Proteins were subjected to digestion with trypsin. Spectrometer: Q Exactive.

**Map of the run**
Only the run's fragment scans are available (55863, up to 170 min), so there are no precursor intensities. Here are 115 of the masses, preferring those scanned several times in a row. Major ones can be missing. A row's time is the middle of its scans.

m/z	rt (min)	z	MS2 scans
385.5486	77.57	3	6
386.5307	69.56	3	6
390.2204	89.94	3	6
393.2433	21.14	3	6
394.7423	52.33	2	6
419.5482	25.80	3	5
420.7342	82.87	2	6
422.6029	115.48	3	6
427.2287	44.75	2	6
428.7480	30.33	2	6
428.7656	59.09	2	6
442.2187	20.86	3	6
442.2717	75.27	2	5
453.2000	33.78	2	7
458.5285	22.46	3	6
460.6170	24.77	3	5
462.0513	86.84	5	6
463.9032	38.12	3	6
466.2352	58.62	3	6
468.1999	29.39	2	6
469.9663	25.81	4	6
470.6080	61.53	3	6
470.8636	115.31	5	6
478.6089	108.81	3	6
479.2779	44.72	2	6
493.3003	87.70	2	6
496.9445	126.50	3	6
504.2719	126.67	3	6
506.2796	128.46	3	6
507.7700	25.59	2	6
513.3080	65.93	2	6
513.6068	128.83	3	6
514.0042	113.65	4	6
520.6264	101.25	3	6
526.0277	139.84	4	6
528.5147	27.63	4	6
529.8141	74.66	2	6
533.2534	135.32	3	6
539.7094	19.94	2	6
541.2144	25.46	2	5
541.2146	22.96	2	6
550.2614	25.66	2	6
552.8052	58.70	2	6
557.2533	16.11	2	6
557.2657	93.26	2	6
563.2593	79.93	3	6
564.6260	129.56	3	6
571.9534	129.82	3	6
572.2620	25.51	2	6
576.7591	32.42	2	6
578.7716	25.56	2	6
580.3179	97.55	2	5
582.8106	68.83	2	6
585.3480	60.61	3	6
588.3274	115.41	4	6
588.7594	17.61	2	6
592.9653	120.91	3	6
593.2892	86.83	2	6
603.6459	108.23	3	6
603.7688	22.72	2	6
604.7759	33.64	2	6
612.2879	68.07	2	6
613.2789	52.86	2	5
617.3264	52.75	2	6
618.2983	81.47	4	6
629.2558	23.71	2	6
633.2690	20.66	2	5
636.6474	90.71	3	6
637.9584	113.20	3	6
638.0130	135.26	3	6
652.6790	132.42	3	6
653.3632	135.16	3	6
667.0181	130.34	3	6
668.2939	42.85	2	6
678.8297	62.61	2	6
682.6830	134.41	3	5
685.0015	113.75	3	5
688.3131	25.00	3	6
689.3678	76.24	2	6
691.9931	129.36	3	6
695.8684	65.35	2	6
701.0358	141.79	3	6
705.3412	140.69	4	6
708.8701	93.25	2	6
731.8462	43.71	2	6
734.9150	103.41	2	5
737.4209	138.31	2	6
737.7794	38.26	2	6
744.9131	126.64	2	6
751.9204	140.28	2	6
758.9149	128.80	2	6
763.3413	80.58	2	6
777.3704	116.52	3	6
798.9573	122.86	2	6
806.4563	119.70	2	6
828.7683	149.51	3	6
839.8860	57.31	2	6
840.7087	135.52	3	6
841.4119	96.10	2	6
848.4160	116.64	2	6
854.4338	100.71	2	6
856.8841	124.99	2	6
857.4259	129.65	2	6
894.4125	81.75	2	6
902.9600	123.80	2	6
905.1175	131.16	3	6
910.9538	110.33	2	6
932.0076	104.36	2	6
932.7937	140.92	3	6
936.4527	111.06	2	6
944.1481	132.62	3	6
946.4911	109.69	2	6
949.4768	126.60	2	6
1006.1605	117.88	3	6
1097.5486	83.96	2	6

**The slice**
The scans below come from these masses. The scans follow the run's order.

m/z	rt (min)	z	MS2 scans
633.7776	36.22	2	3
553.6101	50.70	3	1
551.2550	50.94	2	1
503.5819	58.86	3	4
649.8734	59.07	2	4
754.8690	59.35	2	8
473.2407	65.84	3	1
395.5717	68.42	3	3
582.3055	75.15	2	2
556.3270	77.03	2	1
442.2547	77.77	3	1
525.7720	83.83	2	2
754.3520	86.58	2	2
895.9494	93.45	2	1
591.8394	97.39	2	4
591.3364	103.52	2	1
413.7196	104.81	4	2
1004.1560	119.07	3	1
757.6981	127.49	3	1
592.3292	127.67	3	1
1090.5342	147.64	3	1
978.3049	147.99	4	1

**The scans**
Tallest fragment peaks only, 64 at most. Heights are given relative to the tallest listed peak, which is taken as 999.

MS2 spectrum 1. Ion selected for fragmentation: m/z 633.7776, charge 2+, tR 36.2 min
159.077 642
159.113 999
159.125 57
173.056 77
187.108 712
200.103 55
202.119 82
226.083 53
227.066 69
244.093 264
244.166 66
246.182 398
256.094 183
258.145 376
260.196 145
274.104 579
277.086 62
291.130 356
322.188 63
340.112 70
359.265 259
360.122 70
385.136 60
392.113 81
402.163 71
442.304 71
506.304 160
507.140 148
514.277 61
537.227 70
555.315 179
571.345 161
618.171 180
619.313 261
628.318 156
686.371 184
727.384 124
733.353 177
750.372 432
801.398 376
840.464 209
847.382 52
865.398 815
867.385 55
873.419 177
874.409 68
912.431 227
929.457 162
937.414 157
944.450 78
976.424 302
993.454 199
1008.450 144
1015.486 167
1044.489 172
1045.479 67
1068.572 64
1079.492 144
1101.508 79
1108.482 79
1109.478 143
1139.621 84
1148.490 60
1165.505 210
Sequences that fit: {"AN(deam)SQDDEM(ox)LVK": "highly likely, 85%", "ASN(deam)QDDEM(ox)LVK": "less likely, 10%"}
These differ by one swap of neighbours.
Marked peaks (first sequence):
* 246.182 = y2
* 359.265 = y3
* 506.304 = y4
* 750.372 = y6
* 865.398 = y7
* 993.454 = y8
* 274.104 = b3
* 402.163 = b4
* 442.304 = y4-CH4SO
* 571.345 = y5-CH4SO
* 686.371 = y6-CH4SO
* 801.398 = y7-CH4SO
* 847.382 = y7-H2O
* 929.457 = y8-CH4SO
* 976.424 = y8-NH3
* 256.094 = b3-H2O
* 385.136 = b4-NH3
* 159.077 = a2
* 392.113 = int(DEM(ox))
* 507.140 = int(DDEM(ox))

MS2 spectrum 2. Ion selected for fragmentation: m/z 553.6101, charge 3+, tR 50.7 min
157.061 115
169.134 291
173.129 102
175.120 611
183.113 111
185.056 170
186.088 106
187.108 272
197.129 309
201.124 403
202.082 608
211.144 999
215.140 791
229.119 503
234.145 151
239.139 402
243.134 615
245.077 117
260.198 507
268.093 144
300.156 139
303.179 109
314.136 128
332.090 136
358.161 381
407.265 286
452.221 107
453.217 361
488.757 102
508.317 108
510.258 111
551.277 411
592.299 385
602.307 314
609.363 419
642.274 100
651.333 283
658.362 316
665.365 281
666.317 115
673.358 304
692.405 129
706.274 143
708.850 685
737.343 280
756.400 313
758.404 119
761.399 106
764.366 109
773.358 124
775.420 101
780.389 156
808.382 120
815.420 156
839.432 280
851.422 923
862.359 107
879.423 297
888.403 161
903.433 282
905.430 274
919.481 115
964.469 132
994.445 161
Sequences that fit: {"IEDVTPVPTDC(cam)TRR": "almost certain, 99%"}
Marked peaks:
* 175.120 = y1
* 592.299 = y4
* 808.382 = y6
* 905.430 = y7
* 453.217 = y7 2+
* 551.277 = y9 2+
* 651.333 = y11 2+
* 708.850 = y12 2+
* 243.134 = b2
* 358.161 = b3
* 888.403 = y7-NH3
* 764.366 = y13-H2O 2+
* 215.140 = a2
* 314.136 = int(PTD)
* 510.258 = int(PVPTD)

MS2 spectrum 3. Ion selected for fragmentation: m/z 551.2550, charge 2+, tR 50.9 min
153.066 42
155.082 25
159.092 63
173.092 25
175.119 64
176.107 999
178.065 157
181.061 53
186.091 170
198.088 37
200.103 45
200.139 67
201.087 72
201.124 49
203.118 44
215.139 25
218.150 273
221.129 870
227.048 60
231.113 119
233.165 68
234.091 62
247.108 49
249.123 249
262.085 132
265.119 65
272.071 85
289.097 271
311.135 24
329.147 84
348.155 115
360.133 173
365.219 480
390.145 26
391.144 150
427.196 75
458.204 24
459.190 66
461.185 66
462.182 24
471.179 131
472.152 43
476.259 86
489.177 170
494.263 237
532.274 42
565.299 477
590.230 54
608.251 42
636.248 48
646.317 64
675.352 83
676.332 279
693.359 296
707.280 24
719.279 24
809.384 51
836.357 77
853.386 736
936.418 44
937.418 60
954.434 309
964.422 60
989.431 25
Sequences that fit: {"FTC(cam)QAEFAK": "almost certain, 99%"}
Marked peaks:
* 218.150 = y2
* 365.219 = y3
* 494.263 = y4
* 565.299 = y5
* 693.359 = y6
* 853.386 = y7
* 427.196 = y7 2+
* 954.434 = y8
* 249.123 = b2
* 608.251 = b5
* 200.139 = y2-H2O
* 201.124 = y2-NH3
* 675.352 = y6-H2O
* 676.332 = y6-NH3
* 836.357 = y7-NH3
* 936.418 = y8-H2O
* 937.418 = y8-NH3
* 231.113 = b2-H2O
* 391.144 = b3-H2O
* 719.279 = b6-H2O
* 221.129 = a2
* 173.092 = int(AE-CO)
* 200.103 = int(QA)
* 201.087 = int(AE)
* 234.091 = int(TC(cam)-CO)
* 262.085 = int(TC(cam))
* 289.097 = int(C(cam)Q)
* 311.135 = int(QAE-H2O)
* 329.147 = int(QAE)
* 348.155 = int(AEF)
* 360.133 = int(C(cam)QA)
* 390.145 = int(TC(cam)Q)
* 461.185 = int(TC(cam)QA)
* 489.177 = int(C(cam)QAE)

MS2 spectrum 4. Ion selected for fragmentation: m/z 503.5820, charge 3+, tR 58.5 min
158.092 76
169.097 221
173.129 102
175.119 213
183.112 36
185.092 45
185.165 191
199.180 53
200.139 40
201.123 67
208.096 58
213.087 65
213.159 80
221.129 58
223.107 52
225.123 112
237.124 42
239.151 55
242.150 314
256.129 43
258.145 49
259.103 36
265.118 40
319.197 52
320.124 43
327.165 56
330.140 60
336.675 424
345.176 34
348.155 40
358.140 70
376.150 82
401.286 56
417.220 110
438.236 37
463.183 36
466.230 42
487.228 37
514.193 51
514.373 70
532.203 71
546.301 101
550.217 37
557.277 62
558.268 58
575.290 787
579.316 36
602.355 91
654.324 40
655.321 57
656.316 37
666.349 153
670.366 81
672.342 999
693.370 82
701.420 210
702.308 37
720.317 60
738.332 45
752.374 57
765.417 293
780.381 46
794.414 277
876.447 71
Sequences that fit: {"ETYSSLGVPASGNAR": "highly likely, 90%"}
Marked peaks:
* 175.119 = y1
* 417.220 = y4
* 575.290 = y6
* 672.342 = y7
* 336.675 = y7 2+
* 738.332 = b7
* 158.092 = y1-NH3
* 487.228 = y5-NH3
* 557.277 = y6-H2O
* 558.268 = y6-NH3
* 655.321 = y7-NH3
* 213.087 = b2-H2O
* 376.150 = b3-H2O
* 463.183 = b4-H2O
* 550.217 = b5-H2O
* 720.317 = b7-H2O
* 169.097 = int(PA)
* 173.129 = int(SL-CO)
* 183.112 = int(SL-H2O)
* 201.123 = int(SL)
* 237.124 = int(TY-CO)
* 256.129 = int(PAS)
* 258.145 = int(SLG)
* 259.103 = int(SGN)
* 265.118 = int(TY)
* 330.140 = int(ASGN)
* 345.176 = int(SSLG)

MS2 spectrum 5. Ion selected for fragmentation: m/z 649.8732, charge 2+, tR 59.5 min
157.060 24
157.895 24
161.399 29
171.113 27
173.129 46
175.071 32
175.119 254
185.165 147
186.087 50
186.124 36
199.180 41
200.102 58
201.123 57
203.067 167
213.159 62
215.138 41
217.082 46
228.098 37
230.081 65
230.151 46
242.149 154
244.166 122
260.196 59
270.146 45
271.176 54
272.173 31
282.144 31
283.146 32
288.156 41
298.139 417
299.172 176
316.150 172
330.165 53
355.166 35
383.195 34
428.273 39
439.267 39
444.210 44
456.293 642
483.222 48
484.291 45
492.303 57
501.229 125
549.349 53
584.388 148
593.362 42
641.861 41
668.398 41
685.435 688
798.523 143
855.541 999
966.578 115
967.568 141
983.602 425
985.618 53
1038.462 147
Sequences that fit: {"DSIQGITKPAIR": "almost certain, 99%"}
Marked peaks:
* 175.119 = y1
* 456.293 = y4
* 584.388 = y5
* 685.435 = y6
* 798.523 = y7
* 855.541 = y8
* 428.273 = y8 2+
* 983.602 = y9
* 492.303 = y9 2+
* 203.067 = b2
* 316.150 = b3
* 444.210 = b4
* 501.229 = b5
* 271.176 = y2-NH3
* 439.267 = y4-NH3
* 966.578 = y9-NH3
* 298.139 = b3-H2O
* 483.222 = b5-H2O
* 175.071 = a2
* 288.156 = a3
* 171.113 = int(GI)
* 173.129 = int(SI-CO)
* 186.087 = int(QG)
* 201.123 = int(SI)
* 215.138 = int(IT)
* 230.151 = int(TK)
* 242.149 = int(IQ)
* 299.172 = int(IQG)

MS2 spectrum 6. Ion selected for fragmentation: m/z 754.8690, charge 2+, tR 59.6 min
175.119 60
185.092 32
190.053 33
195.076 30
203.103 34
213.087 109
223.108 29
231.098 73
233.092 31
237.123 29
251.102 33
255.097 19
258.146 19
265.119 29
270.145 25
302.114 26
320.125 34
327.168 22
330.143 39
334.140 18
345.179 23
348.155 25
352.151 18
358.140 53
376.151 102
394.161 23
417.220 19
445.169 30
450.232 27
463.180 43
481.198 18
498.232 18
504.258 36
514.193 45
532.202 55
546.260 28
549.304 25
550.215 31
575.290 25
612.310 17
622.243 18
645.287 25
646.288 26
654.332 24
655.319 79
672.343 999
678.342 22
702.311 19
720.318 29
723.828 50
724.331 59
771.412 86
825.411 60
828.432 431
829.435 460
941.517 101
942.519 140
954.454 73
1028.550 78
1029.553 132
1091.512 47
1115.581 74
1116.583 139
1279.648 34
Same neutral mass as scan 4, in a different charge state. Recurring here: scan 4's y1, y4, y6 and y7.
Sequences that fit: {"ETYSSLGVPASGNAR": "almost certain, 99%"}
Marked peaks:
* 175.119 = y1
* 417.220 = y4
* 504.258 = y5
* 575.290 = y6
* 672.343 = y7
* 771.412 = y8
* 828.432 = y9
* 941.517 = y10
* 1028.550 = y11
* 1115.581 = y12
* 231.098 = b2
* 394.161 = b3
* 481.198 = b4
* 654.332 = y7-H2O
* 655.319 = y7-NH3
* 213.087 = b2-H2O
* 376.151 = b3-H2O
* 463.180 = b4-H2O
* 550.215 = b5-H2O
* 720.318 = b7-H2O
* 203.103 = a2
* 223.108 = int(YS-CO)
* 233.092 = int(YS-H2O)
* 237.123 = int(TY-CO)
* 251.102 = int(YS)
* 258.146 = int(SLG)
* 265.119 = int(TY)
* 330.143 = int(ASGN)
* 334.140 = int(TYS-H2O)
* 345.179 = int(SSLG)
* 352.151 = int(TYS)
* 498.232 = int(PASGNA)
* 829.435 = y9 13C

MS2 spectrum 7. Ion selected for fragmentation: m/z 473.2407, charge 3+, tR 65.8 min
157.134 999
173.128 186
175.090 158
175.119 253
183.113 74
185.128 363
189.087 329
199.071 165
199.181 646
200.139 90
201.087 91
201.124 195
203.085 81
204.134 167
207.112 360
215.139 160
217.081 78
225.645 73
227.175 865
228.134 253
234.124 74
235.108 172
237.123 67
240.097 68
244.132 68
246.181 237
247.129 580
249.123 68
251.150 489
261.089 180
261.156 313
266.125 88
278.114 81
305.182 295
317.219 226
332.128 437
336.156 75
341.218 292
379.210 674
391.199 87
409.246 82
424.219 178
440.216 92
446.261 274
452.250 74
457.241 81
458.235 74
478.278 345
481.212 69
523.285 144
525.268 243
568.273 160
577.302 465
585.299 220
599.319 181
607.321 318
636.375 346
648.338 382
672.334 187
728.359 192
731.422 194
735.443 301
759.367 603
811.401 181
Sequences that fit: {"IHQVEYAMEAVK": "almost certain, 99%"}
Marked peaks:
* 246.181 = y2
* 317.219 = y3
* 446.261 = y4
* 577.302 = y5
* 648.338 = y6
* 811.401 = y7
* 251.150 = b2
* 379.210 = b3
* 478.278 = b4
* 607.321 = b5
* 332.128 = int(AME)

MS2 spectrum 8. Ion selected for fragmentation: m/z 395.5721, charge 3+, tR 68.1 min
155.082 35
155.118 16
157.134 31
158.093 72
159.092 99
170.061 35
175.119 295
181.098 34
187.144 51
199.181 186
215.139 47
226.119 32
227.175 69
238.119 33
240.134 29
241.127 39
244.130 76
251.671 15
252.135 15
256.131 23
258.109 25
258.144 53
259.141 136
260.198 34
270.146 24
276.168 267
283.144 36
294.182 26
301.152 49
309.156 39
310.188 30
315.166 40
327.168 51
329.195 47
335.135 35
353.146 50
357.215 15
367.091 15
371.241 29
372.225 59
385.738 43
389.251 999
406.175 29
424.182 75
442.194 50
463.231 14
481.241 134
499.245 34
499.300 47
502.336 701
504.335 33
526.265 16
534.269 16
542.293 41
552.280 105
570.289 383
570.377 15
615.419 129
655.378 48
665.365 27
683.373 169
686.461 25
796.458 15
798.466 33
Sequences that fit: {"KDGPTALILTR": "almost certain, 99%"}
Marked peaks:
* 175.119 = y1
* 276.168 = y2
* 389.251 = y3
* 502.336 = y4
* 251.671 = y4 2+
* 615.419 = y5
* 686.461 = y6
* 244.130 = b2
* 301.152 = b3
* 570.289 = b6
* 683.373 = b7
* 796.458 = b8
* 158.093 = y1-NH3
* 259.141 = y2-NH3
* 371.241 = y3-H2O
* 372.225 = y3-NH3
* 226.119 = b2-H2O
* 283.144 = b3-H2O
* 481.241 = b5-H2O
* 241.127 = b5-H2O 2+
* 552.280 = b6-H2O
* 665.365 = b7-H2O
* 542.293 = a6
* 655.378 = a7
* 155.082 = int(GP)
* 187.144 = int(LT-CO)
* 199.181 = int(LI-CO)
* 215.139 = int(LT)
* 227.175 = int(LI)
* 238.119 = int(GPT-H2O)
* 252.135 = int(PTA-H2O)
* 256.131 = int(GPT)
* 270.146 = int(PTA)
* 327.168 = int(GPTA)

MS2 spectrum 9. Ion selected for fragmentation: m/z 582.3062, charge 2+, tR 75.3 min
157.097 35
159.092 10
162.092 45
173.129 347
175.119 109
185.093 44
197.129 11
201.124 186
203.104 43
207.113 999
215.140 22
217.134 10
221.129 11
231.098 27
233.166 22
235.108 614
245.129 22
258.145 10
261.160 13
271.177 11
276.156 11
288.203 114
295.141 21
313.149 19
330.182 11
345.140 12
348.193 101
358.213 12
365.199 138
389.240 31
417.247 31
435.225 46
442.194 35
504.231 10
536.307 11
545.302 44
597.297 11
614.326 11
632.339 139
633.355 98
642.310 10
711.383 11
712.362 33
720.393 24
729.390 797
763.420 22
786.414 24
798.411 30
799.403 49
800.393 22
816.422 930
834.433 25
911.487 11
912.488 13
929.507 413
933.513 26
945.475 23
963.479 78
Sequences that fit: {"SFISPSQELR": "almost certain, 99%"}
Marked peaks:
* 175.119 = y1
* 288.203 = y2
* 417.247 = y3
* 545.302 = y4
* 632.339 = y5
* 729.390 = y6
* 365.199 = y6 2+
* 816.422 = y7
* 929.507 = y8
* 235.108 = b2
* 348.193 = b3
* 435.225 = b4
* 271.177 = y2-NH3
* 614.326 = y5-H2O
* 711.383 = y6-H2O
* 712.362 = y6-NH3
* 798.411 = y7-H2O
* 799.403 = y7-NH3
* 912.488 = y8-NH3
* 330.182 = b3-H2O
* 207.113 = a2
* 157.097 = int(SP-CO)
* 173.129 = int(IS-CO)
* 185.093 = int(SP)
* 201.124 = int(IS)
* 233.166 = int(FI-CO)
* 261.160 = int(FI)
* 295.141 = int(PSQ-H2O)
* 313.149 = int(PSQ)
* 345.140 = int(SQE)
* 442.194 = int(PSQE)

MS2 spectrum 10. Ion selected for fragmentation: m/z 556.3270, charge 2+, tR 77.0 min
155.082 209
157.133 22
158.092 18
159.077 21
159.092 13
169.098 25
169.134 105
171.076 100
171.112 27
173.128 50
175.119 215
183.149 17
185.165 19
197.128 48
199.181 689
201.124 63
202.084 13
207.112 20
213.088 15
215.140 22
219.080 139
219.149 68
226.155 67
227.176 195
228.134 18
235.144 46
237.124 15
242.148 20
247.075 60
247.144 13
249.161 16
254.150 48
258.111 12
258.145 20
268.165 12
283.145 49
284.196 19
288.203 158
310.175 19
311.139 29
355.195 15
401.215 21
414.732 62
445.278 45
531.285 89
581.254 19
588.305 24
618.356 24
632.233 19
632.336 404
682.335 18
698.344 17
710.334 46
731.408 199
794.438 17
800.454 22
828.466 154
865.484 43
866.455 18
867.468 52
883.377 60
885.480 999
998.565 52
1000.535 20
Sequences that fit: {"LIGPVTNELR": "almost certain, 99%"}
Marked peaks:
* 175.119 = y1
* 288.203 = y2
* 531.285 = y4
* 632.336 = y5
* 731.408 = y6
* 828.466 = y7
* 414.732 = y7 2+
* 885.480 = y8
* 998.565 = y9
* 227.176 = b2
* 284.196 = b3
* 158.092 = y1-NH3
* 867.468 = y8-H2O
* 199.181 = a2
* 155.082 = int(GP)
* 169.134 = int(PV-CO)
* 171.112 = int(IG)
* 173.128 = int(VT-CO)
* 197.128 = int(PV)
* 201.124 = int(VT)
* 254.150 = int(GPV)
* 268.165 = int(IGP)
* 355.195 = int(GPVT)

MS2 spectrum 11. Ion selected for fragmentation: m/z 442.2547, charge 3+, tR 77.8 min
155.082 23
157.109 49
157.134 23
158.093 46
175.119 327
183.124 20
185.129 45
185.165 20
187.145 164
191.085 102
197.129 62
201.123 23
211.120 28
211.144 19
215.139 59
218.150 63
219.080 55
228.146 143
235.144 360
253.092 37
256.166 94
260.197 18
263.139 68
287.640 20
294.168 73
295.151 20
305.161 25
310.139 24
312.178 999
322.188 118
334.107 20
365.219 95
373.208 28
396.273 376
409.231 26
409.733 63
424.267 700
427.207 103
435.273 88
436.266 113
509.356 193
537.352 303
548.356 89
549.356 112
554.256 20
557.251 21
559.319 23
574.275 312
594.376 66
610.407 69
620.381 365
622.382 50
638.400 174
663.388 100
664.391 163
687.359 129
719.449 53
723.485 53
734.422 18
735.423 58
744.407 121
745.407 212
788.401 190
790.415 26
Sequences that fit: {"RAPVITIFDHR": "almost certain, 99%"}
Marked peaks:
* 175.119 = y1
* 312.178 = y2
* 427.207 = y3
* 574.275 = y4
* 287.640 = y4 2+
* 687.359 = y5
* 788.401 = y6
* 228.146 = b2
* 424.267 = b4
* 537.352 = b5
* 638.400 = b6
* 157.109 = y1-H2O
* 158.093 = y1-NH3
* 294.168 = y2-H2O
* 295.151 = y2-NH3
* 557.251 = y4-NH3
* 211.120 = b2-NH3
* 396.273 = a4
* 509.356 = a5
* 610.407 = a6
* 187.145 = int(IT-CO)
* 197.129 = int(PV)
* 215.139 = int(IT)
* 253.092 = int(DH)

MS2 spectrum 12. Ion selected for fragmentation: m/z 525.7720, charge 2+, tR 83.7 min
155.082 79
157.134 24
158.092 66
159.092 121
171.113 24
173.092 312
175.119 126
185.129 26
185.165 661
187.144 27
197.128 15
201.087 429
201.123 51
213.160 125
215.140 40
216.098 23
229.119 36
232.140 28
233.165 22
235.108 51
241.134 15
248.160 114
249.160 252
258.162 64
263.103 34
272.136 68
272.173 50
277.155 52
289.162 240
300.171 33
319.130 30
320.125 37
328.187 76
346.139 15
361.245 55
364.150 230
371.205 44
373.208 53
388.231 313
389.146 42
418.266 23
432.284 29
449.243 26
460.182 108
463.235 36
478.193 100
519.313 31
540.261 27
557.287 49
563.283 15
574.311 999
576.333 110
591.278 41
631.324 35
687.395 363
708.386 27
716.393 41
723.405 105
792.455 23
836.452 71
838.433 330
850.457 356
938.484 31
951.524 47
Sequences that fit: unidentified

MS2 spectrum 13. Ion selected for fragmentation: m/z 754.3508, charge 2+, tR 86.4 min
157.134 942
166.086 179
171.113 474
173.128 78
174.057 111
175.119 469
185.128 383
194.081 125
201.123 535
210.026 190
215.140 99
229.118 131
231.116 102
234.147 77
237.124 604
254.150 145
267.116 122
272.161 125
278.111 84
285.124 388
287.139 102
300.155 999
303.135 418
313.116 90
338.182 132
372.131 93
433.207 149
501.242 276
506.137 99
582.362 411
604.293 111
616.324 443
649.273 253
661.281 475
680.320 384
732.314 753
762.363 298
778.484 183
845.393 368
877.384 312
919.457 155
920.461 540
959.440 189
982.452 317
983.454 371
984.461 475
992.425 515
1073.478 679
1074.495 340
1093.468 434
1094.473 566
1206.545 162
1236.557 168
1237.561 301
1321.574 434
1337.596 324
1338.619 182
Sequences that fit: {"AVTYNNLAC(cam)YYR": "almost certain, 99%"}
Marked peaks:
* 175.119 = y1
* 338.182 = y2
* 501.242 = y3
* 661.281 = y4
* 732.314 = y5
* 845.393 = y6
* 959.440 = y7
* 1073.478 = y8
* 1236.557 = y9
* 1337.596 = y10
* 171.113 = b2
* 272.161 = b3
* 254.150 = b3-H2O

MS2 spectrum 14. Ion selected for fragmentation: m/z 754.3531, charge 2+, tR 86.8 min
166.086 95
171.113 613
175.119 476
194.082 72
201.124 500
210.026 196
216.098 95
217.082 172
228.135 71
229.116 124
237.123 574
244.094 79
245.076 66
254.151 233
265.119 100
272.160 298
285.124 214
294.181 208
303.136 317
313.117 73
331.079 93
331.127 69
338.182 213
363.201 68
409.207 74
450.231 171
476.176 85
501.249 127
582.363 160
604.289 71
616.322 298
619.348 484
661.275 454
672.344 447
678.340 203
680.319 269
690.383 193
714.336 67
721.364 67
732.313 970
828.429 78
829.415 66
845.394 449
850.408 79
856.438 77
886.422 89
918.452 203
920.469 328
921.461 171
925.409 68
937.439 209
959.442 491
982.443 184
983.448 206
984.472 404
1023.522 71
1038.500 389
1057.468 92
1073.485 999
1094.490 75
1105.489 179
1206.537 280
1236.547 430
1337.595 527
Same precursor as scan 13 and at about the same time. Recurring here: that scan's y3, y4, y5, y6, y7, y8, y9 and y10.
Sequences that fit: {"AVTYNNLAC(cam)YYR": "almost certain, 99%"}
Marked peaks:
* 175.119 = y1
* 338.182 = y2
* 501.249 = y3
* 661.275 = y4
* 732.313 = y5
* 845.394 = y6
* 959.442 = y7
* 1073.485 = y8
* 1236.547 = y9
* 1337.595 = y10
* 171.113 = b2
* 272.160 = b3
* 254.151 = b3-H2O
* 829.415 = b8-H2O
* 201.124 = int(VT)
* 228.135 = int(NL)
* 237.123 = int(TY-CO)
* 265.119 = int(TY)

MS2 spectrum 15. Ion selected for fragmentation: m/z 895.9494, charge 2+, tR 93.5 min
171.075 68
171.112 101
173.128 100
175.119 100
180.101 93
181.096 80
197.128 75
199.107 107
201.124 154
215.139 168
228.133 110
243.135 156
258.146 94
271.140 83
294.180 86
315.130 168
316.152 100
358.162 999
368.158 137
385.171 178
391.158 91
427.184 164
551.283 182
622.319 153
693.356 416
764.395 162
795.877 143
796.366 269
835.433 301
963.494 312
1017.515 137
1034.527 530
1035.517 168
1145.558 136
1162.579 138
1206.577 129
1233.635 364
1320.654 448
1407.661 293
Sequences that fit: {"IEDLSAQAQAAAAEQFK": "almost certain, 99%"}
Marked peaks:
* 294.180 = y2
* 551.283 = y4
* 622.319 = y5
* 693.356 = y6
* 764.395 = y7
* 835.433 = y8
* 963.494 = y9
* 1034.527 = y10
* 1162.579 = y11
* 1233.635 = y12
* 1320.654 = y13
* 243.135 = b2
* 358.162 = b3
* 1145.558 = y11-NH3
* 215.139 = a2
* 173.128 = int(LS-CO)
* 201.124 = int(LS)
* 271.140 = int(AQA)
* 316.152 = int(DLS)

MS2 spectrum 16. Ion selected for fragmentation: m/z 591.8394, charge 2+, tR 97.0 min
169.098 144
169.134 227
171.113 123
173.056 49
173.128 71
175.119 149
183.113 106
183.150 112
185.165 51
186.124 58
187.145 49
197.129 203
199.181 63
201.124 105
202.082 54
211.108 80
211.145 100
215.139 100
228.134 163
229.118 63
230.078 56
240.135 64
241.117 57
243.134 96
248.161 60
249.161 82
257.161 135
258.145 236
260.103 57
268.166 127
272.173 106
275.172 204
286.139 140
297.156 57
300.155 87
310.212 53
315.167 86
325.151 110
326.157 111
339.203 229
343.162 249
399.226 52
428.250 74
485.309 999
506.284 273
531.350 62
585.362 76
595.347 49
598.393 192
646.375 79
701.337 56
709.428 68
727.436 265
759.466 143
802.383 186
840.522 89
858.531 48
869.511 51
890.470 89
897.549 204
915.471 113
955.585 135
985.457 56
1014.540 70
Sequences that fit: {"GDLGIEIPIQK": "almost certain, 99%"}
Marked peaks:
* 275.172 = y2
* 485.309 = y4
* 598.393 = y5
* 727.436 = y6
* 840.522 = y7
* 897.549 = y8
* 173.056 = b2
* 286.139 = b3
* 343.162 = b4
* 257.161 = y2-H2O
* 709.428 = y6-H2O
* 325.151 = b4-H2O
* 258.145 = a3
* 315.167 = a4
* 300.155 = int(GIE)
* 339.203 = int(PIQ)
* 399.226 = int(DLGI)

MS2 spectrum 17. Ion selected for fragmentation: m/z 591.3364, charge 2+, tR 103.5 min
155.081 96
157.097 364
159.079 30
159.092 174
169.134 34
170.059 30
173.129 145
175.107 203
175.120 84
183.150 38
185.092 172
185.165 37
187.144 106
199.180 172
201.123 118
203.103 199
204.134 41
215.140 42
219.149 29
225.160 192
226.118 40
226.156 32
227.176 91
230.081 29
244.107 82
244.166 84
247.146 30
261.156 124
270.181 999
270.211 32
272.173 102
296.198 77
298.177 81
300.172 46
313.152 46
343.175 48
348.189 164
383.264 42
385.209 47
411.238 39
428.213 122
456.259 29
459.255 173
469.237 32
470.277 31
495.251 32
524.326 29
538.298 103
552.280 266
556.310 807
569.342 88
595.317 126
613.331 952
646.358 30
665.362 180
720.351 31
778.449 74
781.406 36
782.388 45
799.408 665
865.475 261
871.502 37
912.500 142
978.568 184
Sequences that fit: {"GVLLWGPPGTGK": "almost certain, 99%"}
Marked peaks:
* 204.134 = y2
* 459.255 = y5
* 556.310 = y6
* 613.331 = y7
* 799.408 = y8
* 912.500 = y9
* 157.097 = b2
* 270.181 = b3
* 383.264 = b4
* 569.342 = b5
* 538.298 = y6-H2O
* 595.317 = y7-H2O
* 781.406 = y8-H2O
* 782.388 = y8-NH3
* 155.081 = int(GP)
* 199.180 = int(LL-CO)
* 227.176 = int(LL)
* 244.107 = int(WG)
* 272.173 = int(LW-CO)
* 300.172 = int(LW)
* 313.152 = int(PGTG)
* 470.277 = int(LLWG)
* 159.092 = Imm-W

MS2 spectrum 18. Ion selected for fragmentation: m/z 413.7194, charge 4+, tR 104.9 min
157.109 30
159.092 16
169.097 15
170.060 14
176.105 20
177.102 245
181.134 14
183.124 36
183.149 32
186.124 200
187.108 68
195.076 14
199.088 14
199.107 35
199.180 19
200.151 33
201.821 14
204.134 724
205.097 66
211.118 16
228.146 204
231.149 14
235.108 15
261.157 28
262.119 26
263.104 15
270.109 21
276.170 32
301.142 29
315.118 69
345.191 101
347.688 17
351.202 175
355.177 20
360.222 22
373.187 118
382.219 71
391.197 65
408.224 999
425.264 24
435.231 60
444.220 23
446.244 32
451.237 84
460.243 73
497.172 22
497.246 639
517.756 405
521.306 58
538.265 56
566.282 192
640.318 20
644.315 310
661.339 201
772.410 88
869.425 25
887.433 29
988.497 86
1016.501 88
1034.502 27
Sequences that fit: {"RAPGDFKFDPLGFGK": "almost certain, 99%"}
Marked peaks:
* 204.134 = y2
* 351.202 = y3
* 176.105 = y3 2+
* 408.224 = y4
* 521.306 = y5
* 261.157 = y5 2+
* 228.146 = b2
* 382.219 = b4
* 497.246 = b5
* 644.315 = b6
* 772.410 = b7
* 460.243 = b8 2+
* 1034.502 = b9
* 517.756 = b9 2+
* 566.282 = b10 2+
* 186.124 = y2-H2O
* 187.108 = y2-NH3
* 391.197 = y4-NH3
* 211.118 = b2-NH3
* 451.237 = b8-H2O 2+
* 1016.501 = b9-H2O
* 200.151 = a2
* 169.097 = int(AP)
* 177.102 = int(GF-CO)
* 205.097 = int(GF)
* 235.108 = int(DF-CO)
* 262.119 = int(GFG)
* 263.104 = int(DF)
* 270.109 = int(PGD)
* 276.170 = int(FK)
* 538.265 = int(DFKF)

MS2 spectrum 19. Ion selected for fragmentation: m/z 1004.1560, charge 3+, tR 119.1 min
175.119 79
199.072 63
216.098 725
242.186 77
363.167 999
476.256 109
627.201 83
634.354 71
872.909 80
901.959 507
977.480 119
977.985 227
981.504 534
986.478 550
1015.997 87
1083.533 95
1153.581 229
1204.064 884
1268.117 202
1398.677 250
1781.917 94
Sequences that fit: {"SQFIKPYNDDPFVGNLATPVSTSSFTR with a sodium ion in place of a proton (+21.982 Da); the site is not settled": "about even, 40%", "anything else": "about even, 60%"}
Marked peaks:
* 175.119 = y1
* 981.504 = y9
* 1153.581 = y11
* 1204.064 = y22 2+
* 1268.117 = y23 2+
* 216.098 = b2
* 363.167 = b3
* 476.256 = b4
* 872.909 = b15 2+
* 199.072 = b2-NH3
* 242.186 = int(IK)
* 627.201 = int(PYND(na)D)

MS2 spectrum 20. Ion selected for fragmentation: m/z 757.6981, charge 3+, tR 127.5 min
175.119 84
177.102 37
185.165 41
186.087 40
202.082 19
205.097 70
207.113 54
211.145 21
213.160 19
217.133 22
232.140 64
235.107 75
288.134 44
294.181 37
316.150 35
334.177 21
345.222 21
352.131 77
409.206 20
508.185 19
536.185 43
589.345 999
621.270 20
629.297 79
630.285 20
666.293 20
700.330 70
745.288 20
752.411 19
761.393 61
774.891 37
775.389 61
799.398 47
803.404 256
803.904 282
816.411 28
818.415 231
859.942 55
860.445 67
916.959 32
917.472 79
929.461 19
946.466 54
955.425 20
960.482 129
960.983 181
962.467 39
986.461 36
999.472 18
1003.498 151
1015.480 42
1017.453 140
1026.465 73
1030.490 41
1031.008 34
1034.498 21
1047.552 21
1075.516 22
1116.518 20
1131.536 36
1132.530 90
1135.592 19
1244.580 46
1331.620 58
Sequences that fit: none found

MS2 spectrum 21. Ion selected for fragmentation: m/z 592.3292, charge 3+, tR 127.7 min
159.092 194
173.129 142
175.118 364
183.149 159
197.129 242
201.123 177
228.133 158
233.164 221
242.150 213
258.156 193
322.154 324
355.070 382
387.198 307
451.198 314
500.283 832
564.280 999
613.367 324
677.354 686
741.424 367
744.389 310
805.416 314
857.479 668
Sequences that fit: {"IKGSTGEALLQLLEM(ox)R": "almost certain, 99%"}
Marked peaks:
* 175.118 = y1
* 322.154 = y2
* 451.198 = y3
* 564.280 = y4
* 677.354 = y5
* 805.416 = y6
* 744.389 = b8
* 857.479 = b9
* 258.156 = y2-CH4SO
* 387.198 = y3-CH4SO
* 500.283 = y4-CH4SO
* 613.367 = y5-CH4SO
* 741.424 = y6-CH4SO
* 242.150 = int(LQ)

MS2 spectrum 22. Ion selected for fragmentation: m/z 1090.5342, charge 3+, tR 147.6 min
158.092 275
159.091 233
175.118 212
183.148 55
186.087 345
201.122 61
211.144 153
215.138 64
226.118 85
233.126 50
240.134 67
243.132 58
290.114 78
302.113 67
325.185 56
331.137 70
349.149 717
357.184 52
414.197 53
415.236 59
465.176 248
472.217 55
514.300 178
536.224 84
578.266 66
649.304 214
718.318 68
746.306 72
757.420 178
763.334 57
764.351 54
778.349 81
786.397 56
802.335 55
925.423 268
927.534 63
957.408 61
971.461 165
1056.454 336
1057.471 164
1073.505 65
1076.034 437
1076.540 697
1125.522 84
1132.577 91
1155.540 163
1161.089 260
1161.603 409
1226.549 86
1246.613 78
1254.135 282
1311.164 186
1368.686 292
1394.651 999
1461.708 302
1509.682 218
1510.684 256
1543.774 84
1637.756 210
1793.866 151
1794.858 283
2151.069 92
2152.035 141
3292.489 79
Sequences that fit: {"NAYWDLWGLPLFGVKDPAAVMFEINSC(cam)R": "almost certain, 99%"}
Marked peaks:
* 175.118 = y1
* 536.224 = y4
* 649.304 = y5
* 778.349 = y6
* 925.423 = y7
* 1056.454 = y8
* 1155.540 = y9
* 578.266 = y9 2+
* 1226.549 = y10
* 1394.651 = y12
* 1509.682 = y13
* 1637.756 = y14
* 1793.866 = y16
* 2151.069 = y19
* 1076.034 = y19 2+
* 1132.577 = y20 2+
* 1161.089 = y21 2+
* 1254.135 = y22 2+
* 186.087 = b2
* 349.149 = b3
* 763.334 = b6
* 1246.613 = b22 2+
* 1311.164 = b23 2+
* 331.137 = b3-H2O
* 746.306 = b6-NH3
* 158.092 = a2
* 183.148 = int(LP-CO)
* 211.144 = int(LP)
* 215.138 = int(EI-CO)
* 240.134 = int(PAA)
* 243.132 = int(EI)
* 302.113 = int(WD)
* 415.236 = int(PLFG)
* 465.176 = int(YWD)
* 472.217 = int(DLWG)
* 514.300 = int(PLFGV)
* 159.091 = Imm-W
* 1076.540 = y19 2+ 13C
* 1510.684 = y13 13C
* 1794.858 = y16 13C

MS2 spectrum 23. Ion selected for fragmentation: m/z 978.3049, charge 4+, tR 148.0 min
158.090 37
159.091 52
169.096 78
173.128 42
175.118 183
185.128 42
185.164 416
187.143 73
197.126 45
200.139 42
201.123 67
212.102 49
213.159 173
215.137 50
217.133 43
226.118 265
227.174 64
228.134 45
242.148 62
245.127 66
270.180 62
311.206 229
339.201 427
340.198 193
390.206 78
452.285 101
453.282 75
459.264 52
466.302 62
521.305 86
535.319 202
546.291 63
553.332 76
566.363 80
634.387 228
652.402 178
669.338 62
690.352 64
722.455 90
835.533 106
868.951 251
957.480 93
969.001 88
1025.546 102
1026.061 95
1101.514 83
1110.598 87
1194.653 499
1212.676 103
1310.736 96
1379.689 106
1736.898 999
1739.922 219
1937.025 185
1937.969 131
Sequences that fit: {"VIPNKLLGVLSM(ox)AAVPAGLITVPFIESINKFQNPFR": "highly likely, 90%"}
Marked peaks:
* 175.118 = y1
* 1379.689 = y11
* 690.352 = y11 2+
* 1736.898 = y14
* 868.951 = y14 2+
* 1937.025 = y16
* 969.001 = y16 2+
* 1025.546 = y17 2+
* 1110.598 = y19 2+
* 1194.653 = y21 2+
* 213.159 = b2
* 835.533 = b8
* 158.090 = y1-NH3
* 535.319 = b5-NH3
* 185.164 = a2
* 169.096 = int(PA)
* 173.128 = int(LS-CO)
* 187.143 = int(IT-CO)
* 197.126 = int(VP)
* 200.139 = int(IN-CO)
* 201.123 = int(LS)
* 212.102 = int(PN)
* 215.137 = int(IT)
* 217.133 = int(PF-CO)
* 226.118 = int(PAG)
* 227.174 = int(LL)
* 228.134 = int(IN)
* 242.148 = int(AAV)
* 245.127 = int(PF)
* 270.180 = int(LGV)
* 339.201 = int(AAVP)
* 340.198 = int(PNK)
* 452.285 = int(PAGLI)
* 453.282 = int(IPNK)
* 553.332 = int(PAGLIT)
* 566.363 = int(PNKLL)

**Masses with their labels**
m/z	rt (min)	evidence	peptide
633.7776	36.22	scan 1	AN(deam)SQDDEM(ox)LVK
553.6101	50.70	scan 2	IEDVTPVPTDC(cam)TRR
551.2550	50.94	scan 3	FTC(cam)QAEFAK
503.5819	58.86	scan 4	ETYSSLGVPASGNAR
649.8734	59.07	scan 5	DSIQGITKPAIR
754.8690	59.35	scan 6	ETYSSLGVPASGNAR
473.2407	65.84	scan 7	IHQVEYAMEAVK
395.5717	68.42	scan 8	KDGPTALILTR
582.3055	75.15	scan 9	SFISPSQELR
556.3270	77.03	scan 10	LIGPVTNELR
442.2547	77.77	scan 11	RAPVITIFDHR
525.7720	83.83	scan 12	unknown
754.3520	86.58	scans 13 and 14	AVTYNNLAC(cam)YYR
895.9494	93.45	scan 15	IEDLSAQAQAAAAEQFK
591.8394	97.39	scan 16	GDLGIEIPIQK
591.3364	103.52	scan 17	GVLLWGPPGTGK
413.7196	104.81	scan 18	RAPGDFKFDPLGFGK
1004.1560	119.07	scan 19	SQFIKPYNDDPFVGNLATPVSTSSFTR + a sodium ion in place of a proton (+21.982 Da) (site open) (only a guess)
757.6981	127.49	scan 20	unknown
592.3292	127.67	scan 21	IKGSTGEALLQLLEM(ox)R
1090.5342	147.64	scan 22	NAYWDLWGLPLFGVKDPAAVMFEINSC(cam)R
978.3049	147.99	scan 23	VIPNKLLGVLSM(ox)AAVPAGLITVPFIESINKFQNPFR